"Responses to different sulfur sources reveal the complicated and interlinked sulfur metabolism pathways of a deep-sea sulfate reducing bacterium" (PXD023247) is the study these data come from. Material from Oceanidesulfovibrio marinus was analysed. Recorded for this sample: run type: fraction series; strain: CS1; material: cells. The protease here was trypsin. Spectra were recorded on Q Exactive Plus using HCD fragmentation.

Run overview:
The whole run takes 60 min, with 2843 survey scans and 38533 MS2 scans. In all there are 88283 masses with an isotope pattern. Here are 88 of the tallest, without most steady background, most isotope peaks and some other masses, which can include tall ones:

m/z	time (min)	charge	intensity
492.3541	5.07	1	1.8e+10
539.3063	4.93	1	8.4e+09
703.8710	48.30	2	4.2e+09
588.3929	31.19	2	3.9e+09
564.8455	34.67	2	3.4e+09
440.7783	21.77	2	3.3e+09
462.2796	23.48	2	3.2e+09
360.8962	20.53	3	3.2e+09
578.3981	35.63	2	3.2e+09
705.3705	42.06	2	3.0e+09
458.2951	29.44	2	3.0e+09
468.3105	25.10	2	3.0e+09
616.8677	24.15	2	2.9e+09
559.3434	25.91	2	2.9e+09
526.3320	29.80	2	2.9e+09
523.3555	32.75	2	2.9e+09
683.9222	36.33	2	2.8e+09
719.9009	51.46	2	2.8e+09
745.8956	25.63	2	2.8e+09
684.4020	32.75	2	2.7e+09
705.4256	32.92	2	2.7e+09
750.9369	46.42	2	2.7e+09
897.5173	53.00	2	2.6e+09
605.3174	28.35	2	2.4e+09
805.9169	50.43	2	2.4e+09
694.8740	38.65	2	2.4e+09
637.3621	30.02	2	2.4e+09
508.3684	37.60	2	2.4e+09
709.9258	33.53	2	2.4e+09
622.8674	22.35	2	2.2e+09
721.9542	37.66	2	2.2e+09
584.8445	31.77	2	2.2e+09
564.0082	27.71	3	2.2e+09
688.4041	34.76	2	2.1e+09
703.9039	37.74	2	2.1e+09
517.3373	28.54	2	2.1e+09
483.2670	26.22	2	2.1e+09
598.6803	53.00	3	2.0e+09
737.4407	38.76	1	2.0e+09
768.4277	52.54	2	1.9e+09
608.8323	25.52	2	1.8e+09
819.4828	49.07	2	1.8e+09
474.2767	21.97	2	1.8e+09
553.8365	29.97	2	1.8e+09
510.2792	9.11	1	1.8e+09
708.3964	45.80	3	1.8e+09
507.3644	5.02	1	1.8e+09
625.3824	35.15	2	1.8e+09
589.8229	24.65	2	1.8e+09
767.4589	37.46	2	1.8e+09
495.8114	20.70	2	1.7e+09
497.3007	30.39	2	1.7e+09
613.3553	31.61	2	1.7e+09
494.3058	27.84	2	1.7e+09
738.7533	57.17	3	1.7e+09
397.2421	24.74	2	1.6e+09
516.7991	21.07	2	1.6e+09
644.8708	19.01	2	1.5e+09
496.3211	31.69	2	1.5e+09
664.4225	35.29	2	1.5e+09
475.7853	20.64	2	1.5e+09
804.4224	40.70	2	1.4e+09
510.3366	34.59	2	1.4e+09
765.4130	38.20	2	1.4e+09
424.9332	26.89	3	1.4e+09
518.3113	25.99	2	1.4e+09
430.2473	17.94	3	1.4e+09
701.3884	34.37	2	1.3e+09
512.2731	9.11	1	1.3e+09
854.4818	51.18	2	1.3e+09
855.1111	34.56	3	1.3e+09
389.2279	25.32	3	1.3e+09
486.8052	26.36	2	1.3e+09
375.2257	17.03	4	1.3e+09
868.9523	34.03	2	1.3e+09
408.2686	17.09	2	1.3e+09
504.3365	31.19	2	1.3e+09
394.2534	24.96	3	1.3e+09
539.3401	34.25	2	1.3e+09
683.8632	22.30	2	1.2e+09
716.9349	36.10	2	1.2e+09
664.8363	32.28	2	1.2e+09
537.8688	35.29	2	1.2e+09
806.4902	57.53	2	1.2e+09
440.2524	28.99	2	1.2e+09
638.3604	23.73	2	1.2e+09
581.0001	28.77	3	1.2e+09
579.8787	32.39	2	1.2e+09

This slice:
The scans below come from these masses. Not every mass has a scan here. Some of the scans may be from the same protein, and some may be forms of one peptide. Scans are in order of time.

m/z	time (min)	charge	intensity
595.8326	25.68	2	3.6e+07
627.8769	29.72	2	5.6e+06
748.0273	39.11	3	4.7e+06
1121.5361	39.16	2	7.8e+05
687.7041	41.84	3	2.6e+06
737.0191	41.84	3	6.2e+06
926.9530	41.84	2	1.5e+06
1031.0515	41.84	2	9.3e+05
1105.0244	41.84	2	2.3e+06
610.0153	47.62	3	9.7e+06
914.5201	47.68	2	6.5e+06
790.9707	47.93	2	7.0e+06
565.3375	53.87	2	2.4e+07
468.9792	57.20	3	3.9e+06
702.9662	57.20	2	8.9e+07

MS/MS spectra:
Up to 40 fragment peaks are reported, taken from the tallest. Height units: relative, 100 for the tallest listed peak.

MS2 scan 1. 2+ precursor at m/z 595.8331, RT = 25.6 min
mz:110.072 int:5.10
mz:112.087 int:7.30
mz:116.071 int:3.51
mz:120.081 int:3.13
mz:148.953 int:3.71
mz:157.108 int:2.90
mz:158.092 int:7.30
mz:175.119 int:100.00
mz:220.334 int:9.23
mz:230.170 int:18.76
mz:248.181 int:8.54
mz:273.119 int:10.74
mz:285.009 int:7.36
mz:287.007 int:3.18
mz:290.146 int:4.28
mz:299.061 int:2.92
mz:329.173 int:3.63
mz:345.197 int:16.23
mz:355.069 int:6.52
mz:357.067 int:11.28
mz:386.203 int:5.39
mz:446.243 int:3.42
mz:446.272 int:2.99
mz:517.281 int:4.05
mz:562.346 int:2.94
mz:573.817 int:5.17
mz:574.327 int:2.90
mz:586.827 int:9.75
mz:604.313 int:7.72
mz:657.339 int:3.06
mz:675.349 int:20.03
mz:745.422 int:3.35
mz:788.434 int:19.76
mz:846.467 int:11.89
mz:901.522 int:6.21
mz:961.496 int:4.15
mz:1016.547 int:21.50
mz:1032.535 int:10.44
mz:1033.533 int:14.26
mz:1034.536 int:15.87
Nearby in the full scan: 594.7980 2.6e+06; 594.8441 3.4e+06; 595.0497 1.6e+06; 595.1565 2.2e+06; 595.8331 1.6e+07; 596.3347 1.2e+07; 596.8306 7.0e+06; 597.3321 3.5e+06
Possible peptides:
* [TMT6plex]-DTASALLDR - firm
From: Ornithine carbamoyltransferase (argF, A0ABX6NEA0)
Annotated peaks: 112.09 = imm(R-NH3); 157.11 = y_1-H2O; 158.09 = y_1-NH3; 175.12 = y_1; 230.17 = intact tag; 273.12 = y_2-NH3; 290.15 = y_2; 345.20 = b_1; 386.20 = y_3-NH3; 446.24 = b_2; 517.28 = b_3; 586.83 = parent-H2O^2; 604.31 = b_4; 657.34 = b_5-H2O; 675.35 = b_5; 745.42 = y_7; 788.43 = b_6; 846.47 = y_8; 901.52 = b_7; 1016.55 = b_8

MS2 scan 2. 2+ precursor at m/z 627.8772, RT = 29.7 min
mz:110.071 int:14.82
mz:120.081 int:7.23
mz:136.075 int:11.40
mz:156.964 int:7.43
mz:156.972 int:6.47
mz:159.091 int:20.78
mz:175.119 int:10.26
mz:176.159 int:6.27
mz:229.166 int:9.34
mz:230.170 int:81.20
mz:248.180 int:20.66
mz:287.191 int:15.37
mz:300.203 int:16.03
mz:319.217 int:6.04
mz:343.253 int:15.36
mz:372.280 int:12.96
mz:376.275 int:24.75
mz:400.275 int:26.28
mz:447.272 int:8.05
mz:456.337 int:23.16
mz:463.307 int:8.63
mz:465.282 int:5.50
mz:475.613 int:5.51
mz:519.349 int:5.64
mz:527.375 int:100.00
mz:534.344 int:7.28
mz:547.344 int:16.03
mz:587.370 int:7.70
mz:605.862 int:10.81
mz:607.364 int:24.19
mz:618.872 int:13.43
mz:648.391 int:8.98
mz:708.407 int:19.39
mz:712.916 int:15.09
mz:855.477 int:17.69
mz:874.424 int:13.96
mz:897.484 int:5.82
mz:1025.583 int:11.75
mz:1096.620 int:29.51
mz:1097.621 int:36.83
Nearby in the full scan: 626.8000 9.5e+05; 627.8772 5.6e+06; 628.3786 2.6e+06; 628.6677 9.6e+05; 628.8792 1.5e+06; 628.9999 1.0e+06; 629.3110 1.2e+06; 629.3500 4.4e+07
Possible peptides:
* [TMT6plex]-GLFTGSSK[TMT6plex] - firm
From: Pyrroline-5-carboxylate reductase (proC, A0A6P1ZEE9)
Annotated peaks: 120.08 = imm(F); 230.17 = intact tag; 287.19 = b_1; 372.28 = a_2; 376.28 = y_1; 400.28 = b_2; 463.31 = y_2; 519.35 = a_3; 547.34 = b_3; 607.36 = y_4; 618.87 = parent-H2O^2; 648.39 = b_4; 708.41 = y_5; 855.48 = y_6

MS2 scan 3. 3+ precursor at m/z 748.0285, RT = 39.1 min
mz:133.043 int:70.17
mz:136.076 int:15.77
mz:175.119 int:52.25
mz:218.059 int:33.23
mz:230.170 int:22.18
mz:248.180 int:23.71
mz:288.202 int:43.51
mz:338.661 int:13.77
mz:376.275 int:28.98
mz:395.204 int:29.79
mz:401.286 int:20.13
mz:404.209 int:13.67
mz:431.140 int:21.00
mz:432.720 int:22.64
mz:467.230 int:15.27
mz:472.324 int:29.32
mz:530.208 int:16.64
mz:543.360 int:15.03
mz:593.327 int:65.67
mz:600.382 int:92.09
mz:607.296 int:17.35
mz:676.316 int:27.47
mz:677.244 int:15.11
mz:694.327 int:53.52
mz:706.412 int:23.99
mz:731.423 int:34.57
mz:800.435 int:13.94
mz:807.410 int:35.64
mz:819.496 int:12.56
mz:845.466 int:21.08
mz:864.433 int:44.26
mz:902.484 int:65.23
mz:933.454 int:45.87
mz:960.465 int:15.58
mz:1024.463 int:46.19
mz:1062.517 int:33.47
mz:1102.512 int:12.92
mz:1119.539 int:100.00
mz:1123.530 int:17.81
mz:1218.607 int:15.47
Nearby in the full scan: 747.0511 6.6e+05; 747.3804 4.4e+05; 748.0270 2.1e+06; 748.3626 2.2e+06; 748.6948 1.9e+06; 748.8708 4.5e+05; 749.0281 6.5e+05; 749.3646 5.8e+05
Possible peptides:
* [TMT6plex]-M[Oxidation]ETSLGC[Carbamidomethyl]VGC[Carbamidomethyl]GNMGAAILR - firm
From: Pyrroline-5-carboxylate reductase (proC, A0A6P1ZEE9)
Annotated peaks: 133.04 = imm(C(cam)); 175.12 = y_1; 218.06 = int(GC[Carbamidomethyl]); 230.17 = intact tag; 288.20 = y_2; 401.29 = y_3; 472.32 = y_4; 543.36 = y_5; 600.38 = y_6; 607.30 = b_3; 676.32 = b_4-H2O; 694.33 = b_4; 731.42 = y_7; 800.44 = b_6-CH4SO; 807.41 = b_5; 845.47 = y_8; 864.43 = b_6; 902.48 = y_9; 960.47 = b_7-CH4SO; 1024.46 = b_7; 1062.52 = y_10; 1102.51 = y_11-NH3; 1119.54 = y_11; 1123.53 = b_8; 1218.61 = y_12

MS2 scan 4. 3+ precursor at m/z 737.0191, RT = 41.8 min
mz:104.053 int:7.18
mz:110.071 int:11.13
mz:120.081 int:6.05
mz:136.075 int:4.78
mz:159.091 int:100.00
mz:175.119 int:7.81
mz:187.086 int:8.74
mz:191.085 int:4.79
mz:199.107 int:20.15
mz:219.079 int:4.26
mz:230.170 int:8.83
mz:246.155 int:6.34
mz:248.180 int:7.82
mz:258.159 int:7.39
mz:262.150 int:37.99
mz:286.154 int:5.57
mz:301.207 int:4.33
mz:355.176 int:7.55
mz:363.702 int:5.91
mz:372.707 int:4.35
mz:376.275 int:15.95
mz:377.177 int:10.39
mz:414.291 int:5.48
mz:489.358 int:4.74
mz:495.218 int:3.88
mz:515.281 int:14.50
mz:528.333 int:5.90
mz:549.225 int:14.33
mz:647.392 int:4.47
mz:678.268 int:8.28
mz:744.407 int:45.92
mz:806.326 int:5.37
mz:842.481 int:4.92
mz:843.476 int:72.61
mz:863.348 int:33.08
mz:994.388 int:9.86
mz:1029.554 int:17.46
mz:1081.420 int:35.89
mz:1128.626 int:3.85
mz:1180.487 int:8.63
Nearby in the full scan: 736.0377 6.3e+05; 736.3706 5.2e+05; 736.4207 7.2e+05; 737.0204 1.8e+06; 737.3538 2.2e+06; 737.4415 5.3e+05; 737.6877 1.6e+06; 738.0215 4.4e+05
Possible peptides:
* [TMT6plex]-AINTDVWVSMGQEGDDSR - firm
From: Ornithine carbamoyltransferase (argF, A0ABX6NEA0)
Annotated peaks: 104.05 = imm(M); 159.09 = imm(W); 175.12 = y_1; 191.09 = int(SM-CO); 219.08 = int(SM); 230.17 = intact tag; 258.16 = int(VW-CO); 262.15 = y_2; 286.15 = int(VW); 301.21 = b_1; 377.18 = y_3; 414.29 = b_2; 528.33 = b_3; 549.23 = y_5; 678.27 = y_6; 744.41 = b_5; 806.33 = y_7; 843.48 = b_6; 863.35 = y_8; 994.39 = y_9; 1029.55 = b_7; 1081.42 = y_10; 1128.63 = b_8; 1180.49 = y_11

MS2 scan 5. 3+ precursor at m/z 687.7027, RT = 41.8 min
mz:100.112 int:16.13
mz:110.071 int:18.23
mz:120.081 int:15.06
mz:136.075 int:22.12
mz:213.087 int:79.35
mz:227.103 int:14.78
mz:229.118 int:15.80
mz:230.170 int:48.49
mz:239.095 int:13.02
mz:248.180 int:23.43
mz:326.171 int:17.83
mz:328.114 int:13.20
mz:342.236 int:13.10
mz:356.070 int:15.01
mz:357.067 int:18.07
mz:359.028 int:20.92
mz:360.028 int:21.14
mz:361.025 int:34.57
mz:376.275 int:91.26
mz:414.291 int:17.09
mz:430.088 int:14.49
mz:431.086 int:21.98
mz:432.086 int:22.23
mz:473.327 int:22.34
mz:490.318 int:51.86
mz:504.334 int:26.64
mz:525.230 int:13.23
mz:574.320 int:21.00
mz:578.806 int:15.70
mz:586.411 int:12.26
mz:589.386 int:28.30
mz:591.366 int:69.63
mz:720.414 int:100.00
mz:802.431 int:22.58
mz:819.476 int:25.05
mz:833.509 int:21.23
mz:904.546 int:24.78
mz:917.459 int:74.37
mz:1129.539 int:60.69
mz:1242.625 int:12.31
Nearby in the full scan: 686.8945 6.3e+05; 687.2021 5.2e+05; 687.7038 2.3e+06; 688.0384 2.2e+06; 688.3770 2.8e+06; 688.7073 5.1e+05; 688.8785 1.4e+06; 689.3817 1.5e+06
Possible peptides:
* [TMT6plex]-AIC[Carbamidomethyl]LDDPDLVESQK[TMT6plex] - firm
From: Pyrroline-5-carboxylate reductase (proC, A0A6P1ZEE9)
Annotated peaks: 213.09 = int(DP); 229.12 = int(LD); 230.17 = intact tag; 326.17 = int(PDL); 328.11 = int(DDP); 376.28 = y_1; 414.29 = b_2; 504.33 = y_2; 574.32 = b_3; 591.37 = y_3; 720.41 = y_4; 802.43 = b_5; 819.48 = y_5; 917.46 = b_6; 1129.54 = b_8; 1242.63 = b_9

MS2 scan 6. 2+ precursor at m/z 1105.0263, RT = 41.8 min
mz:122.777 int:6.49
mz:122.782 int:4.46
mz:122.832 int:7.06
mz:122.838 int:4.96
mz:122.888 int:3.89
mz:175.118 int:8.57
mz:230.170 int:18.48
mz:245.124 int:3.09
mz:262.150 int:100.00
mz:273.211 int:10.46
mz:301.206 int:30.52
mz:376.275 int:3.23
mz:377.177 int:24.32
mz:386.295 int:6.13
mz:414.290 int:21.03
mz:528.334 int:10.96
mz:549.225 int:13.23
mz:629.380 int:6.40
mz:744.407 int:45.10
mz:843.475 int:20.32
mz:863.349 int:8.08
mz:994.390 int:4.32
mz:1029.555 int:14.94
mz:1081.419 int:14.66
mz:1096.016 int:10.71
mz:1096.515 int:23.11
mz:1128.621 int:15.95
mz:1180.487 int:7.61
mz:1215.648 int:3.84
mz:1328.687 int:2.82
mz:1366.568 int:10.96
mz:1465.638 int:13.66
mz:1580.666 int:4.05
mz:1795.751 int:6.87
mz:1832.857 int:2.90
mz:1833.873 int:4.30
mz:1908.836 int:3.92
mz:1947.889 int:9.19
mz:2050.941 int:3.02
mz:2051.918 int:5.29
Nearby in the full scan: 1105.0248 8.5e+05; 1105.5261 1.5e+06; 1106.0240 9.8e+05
Same neutral mass as scan 4, at another charge and at about the same time. Shared peaks include that scan's y_1, y_2, y_3, y_5, y_8, y_9, y_10 and y_11.
Possible peptides:
* [TMT6plex]-AINTDVWVSMGQEGDDSR - firm
From: Ornithine carbamoyltransferase (argF, A0ABX6NEA0)
Annotated peaks: 175.12 = y_1; 230.17 = intact tag; 245.12 = y_2-NH3; 262.15 = y_2; 273.21 = a_1; 301.21 = b_1; 377.18 = y_3; 386.30 = a_2; 414.29 = b_2; 528.33 = b_3; 549.23 = y_5; 629.38 = b_4; 744.41 = b_5; 843.48 = b_6; 863.35 = y_8; 994.39 = y_9; 1029.56 = b_7; 1081.42 = y_10; 1096.02 = parent-H2O^2; 1096.52 = parent-NH3^2; 1128.62 = b_8; 1180.49 = y_11; 1215.65 = b_9; 1328.69 = b_10-H2O; 1366.57 = y_12; 1465.64 = y_13; 1580.67 = y_14; 1795.75 = y_16; 1832.86 = b_15; 1833.87 = b_15 13C; 1908.84 = y_17; 1947.89 = b_16

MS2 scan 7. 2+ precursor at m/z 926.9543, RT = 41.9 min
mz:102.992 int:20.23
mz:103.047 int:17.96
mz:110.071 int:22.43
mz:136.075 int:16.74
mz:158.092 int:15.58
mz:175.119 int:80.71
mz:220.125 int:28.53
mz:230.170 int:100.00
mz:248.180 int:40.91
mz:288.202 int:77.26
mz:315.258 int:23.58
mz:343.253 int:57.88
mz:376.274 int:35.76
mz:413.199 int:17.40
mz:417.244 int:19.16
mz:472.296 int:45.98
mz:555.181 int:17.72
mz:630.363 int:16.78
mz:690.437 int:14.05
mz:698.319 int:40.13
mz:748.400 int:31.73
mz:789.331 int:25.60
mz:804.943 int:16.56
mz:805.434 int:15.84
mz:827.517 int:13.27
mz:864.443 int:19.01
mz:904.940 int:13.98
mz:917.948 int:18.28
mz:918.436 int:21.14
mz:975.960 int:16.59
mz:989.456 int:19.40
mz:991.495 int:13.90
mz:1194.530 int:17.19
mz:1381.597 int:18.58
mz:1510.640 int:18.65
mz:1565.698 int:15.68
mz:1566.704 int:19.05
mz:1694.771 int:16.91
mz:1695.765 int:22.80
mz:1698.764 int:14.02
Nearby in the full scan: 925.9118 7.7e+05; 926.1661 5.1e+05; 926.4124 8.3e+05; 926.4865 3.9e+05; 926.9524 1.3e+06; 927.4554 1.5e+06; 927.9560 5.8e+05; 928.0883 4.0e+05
Possible peptides:
* [TMT6plex]-LEGTGC[Carbamidomethyl]W[Dioxidation]ELEELR - good
From: Class I SAM-dependent methyltransferase (E8L03_19635, A0ABX6NLR6)
Annotated peaks: 158.09 = y_1-NH3; 175.12 = y_1; 230.17 = intact tag; 288.20 = y_2; 315.26 = a_1; 343.25 = b_1; 417.24 = y_3; 472.30 = b_2; 630.36 = b_4; 917.95 = parent-H2O^2; 918.44 = parent-NH3^2; 989.46 = y_7-NH3; 1194.53 = b_8; 1381.60 = y_11; 1510.64 = y_12; 1565.70 = b_11; 1566.70 = b_11 13C

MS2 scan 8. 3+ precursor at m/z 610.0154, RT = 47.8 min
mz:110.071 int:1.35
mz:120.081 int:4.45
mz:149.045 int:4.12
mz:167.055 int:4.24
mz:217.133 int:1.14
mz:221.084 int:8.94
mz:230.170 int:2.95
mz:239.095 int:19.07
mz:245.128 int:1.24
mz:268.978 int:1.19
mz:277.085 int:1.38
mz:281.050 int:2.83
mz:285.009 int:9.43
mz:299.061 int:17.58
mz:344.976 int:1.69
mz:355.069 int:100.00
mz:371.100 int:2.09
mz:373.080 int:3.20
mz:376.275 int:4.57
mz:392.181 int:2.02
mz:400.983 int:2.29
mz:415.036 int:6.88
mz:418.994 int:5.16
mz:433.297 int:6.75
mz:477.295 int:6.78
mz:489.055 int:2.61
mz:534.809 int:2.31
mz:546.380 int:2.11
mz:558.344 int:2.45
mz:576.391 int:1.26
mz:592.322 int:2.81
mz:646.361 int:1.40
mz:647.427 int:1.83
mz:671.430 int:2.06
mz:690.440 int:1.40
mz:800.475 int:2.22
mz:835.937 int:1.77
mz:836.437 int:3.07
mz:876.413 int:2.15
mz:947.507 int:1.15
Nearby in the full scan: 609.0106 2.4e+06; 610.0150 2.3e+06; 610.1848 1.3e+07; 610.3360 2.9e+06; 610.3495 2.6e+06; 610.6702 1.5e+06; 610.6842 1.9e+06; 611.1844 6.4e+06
Possible peptides:
* [TMT6plex]-QTVLEM[Oxidation]FSTLGK[TMT6plex] - good
From: Pyrroline-5-carboxylate reductase (proC, A0A6P1ZEE9)
Annotated peaks: 120.08 = imm(F); 230.17 = intact tag; 376.28 = y_1; 433.30 = y_2; 546.38 = y_3; 558.34 = b_3; 647.43 = y_4; 671.43 = b_4; 800.48 = b_5; 947.51 = b_6

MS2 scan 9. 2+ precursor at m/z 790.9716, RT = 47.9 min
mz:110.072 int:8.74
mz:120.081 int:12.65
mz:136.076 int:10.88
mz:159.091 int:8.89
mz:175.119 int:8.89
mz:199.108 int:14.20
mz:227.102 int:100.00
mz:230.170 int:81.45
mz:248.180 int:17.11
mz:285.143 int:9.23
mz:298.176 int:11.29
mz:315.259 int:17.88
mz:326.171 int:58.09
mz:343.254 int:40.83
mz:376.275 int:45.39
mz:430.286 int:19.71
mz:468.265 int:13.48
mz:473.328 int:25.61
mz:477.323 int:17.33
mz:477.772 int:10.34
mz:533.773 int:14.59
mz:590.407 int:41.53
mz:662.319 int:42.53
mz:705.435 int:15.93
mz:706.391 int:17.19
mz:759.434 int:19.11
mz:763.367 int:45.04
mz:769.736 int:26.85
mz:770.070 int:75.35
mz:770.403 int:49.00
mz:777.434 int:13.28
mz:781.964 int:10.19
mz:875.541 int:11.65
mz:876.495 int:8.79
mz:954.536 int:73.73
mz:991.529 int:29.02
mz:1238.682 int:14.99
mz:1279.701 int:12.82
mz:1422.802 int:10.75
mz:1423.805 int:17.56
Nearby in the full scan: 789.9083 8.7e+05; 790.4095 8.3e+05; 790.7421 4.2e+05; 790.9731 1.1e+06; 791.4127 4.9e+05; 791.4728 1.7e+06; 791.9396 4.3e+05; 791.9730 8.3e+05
Possible peptides:
* [TMT6plex]-LSFEAVDLTK[TMT6plex] - firm
From: Methyltransferase domain-containing protein (E8L03_01240, A0ABX6NC21)
Annotated peaks: 120.08 = imm(F); 230.17 = intact tag; 315.26 = a_1; 343.25 = b_1; 376.28 = y_1; 430.29 = b_2; 477.32 = y_2; 590.41 = y_3; 705.44 = y_4; 706.39 = b_4; 777.43 = b_5; 781.96 = parent-H2O^2; 875.54 = y_6; 876.50 = b_6; 991.53 = b_7; 1238.68 = y_9

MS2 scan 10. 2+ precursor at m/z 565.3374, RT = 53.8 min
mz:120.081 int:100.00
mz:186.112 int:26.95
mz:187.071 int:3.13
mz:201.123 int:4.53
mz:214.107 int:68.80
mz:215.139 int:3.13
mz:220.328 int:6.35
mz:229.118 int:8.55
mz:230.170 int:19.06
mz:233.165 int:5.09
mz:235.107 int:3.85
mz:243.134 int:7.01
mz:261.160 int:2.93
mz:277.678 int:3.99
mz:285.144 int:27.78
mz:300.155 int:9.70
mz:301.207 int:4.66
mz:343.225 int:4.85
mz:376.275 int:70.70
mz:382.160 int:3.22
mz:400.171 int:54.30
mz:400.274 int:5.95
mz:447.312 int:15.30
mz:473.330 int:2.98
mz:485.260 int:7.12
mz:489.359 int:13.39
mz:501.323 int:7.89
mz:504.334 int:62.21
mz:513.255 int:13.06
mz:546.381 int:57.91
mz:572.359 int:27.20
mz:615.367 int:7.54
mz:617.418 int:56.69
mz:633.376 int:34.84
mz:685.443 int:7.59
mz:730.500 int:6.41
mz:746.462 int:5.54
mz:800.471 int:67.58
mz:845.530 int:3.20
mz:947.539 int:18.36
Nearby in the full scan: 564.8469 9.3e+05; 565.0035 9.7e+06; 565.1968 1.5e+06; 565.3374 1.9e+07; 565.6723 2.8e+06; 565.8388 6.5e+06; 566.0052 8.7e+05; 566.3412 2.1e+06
Possible peptides: no reliable match

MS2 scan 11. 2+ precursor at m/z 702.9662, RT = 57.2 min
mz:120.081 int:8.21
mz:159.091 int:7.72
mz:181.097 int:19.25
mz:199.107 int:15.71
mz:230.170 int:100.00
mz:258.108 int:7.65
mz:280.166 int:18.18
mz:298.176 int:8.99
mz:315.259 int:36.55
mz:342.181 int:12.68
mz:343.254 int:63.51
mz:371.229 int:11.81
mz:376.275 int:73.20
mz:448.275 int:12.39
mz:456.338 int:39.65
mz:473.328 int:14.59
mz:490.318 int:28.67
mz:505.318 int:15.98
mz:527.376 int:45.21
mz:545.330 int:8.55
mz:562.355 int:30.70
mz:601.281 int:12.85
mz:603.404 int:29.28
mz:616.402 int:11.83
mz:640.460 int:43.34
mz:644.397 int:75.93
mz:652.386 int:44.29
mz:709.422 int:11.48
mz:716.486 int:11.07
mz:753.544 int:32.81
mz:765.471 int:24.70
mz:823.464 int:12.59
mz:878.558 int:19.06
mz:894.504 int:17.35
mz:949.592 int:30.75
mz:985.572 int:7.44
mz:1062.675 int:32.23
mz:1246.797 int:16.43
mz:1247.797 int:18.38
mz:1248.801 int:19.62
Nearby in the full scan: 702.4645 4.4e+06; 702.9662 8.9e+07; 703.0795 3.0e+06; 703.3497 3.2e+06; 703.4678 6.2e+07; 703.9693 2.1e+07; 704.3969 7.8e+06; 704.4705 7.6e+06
Possible peptides:
* [TMT6plex]-IIALIFEK[TMT6plex] - firm
From: Ornithine carbamoyltransferase (argF, A0ABX6NEA0)
Annotated peaks: 120.08 = imm(F); 230.17 = intact tag; 315.26 = a_1; 343.25 = b_1; 376.28 = y_1; 456.34 = b_2; 505.32 = y_2; 527.38 = b_3; 640.46 = b_4; 652.39 = y_3; 753.54 = b_5; 765.47 = y_4; 878.56 = y_5; 949.59 = y_6; 1062.68 = y_7

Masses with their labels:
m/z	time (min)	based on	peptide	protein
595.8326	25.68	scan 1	[TMT6plex]-DTASALLDR	argF
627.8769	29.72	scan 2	[TMT6plex]-GLFTGSSK[TMT6plex]	proC
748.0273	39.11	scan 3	[TMT6plex]-M[Oxidation]ETSLGC[Carbamidomethyl]VGC[Carbamidomethyl]GNMGAAILR	proC
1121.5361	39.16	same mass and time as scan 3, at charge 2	[TMT6plex]-M[Oxidation]ETSLGC[Carbamidomethyl]VGC[Carbamidomethyl]GNMGAAILR	proC
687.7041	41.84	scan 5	[TMT6plex]-AIC[Carbamidomethyl]LDDPDLVESQK[TMT6plex]	proC
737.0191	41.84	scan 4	[TMT6plex]-AINTDVWVSMGQEGDDSR	argF
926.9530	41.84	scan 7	[TMT6plex]-LEGTGC[Carbamidomethyl]W[Dioxidation]ELEELR	Class I SAM-dependent methyltransferase (A0ABX6NLR6)
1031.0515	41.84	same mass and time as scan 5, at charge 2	[TMT6plex]-AIC[Carbamidomethyl]LDDPDLVESQK[TMT6plex]	proC
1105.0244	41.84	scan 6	[TMT6plex]-AINTDVWVSMGQEGDDSR	argF
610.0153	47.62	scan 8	[TMT6plex]-QTVLEM[Oxidation]FSTLGK[TMT6plex]	proC
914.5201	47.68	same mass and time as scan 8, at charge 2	[TMT6plex]-QTVLEM[Oxidation]FSTLGK[TMT6plex]	proC
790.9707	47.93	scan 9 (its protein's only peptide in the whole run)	[TMT6plex]-LSFEAVDLTK[TMT6plex]	Methyltransferase domain-containing protein (A0ABX6NC21) (rests on one peptide)
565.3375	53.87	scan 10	no label	-
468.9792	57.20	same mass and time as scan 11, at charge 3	[TMT6plex]-IIALIFEK[TMT6plex]	argF
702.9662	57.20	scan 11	[TMT6plex]-IIALIFEK[TMT6plex]	argF

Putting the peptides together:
- Scans 1, 4, 6 and 11: 3 peptides of Ornithine carbamoyltransferase (argF, A0ABX6NEA0). These scans cover residues 14-22, 40-47 and 214-231 of its 300 residues.
- Scans 2, 3, 5 and 8: 4 peptides of Pyrroline-5-carboxylate reductase (proC, A0A6P1ZEE9). These scans cover residues 1-19, 129-154 and 204-211 of its 266 residues.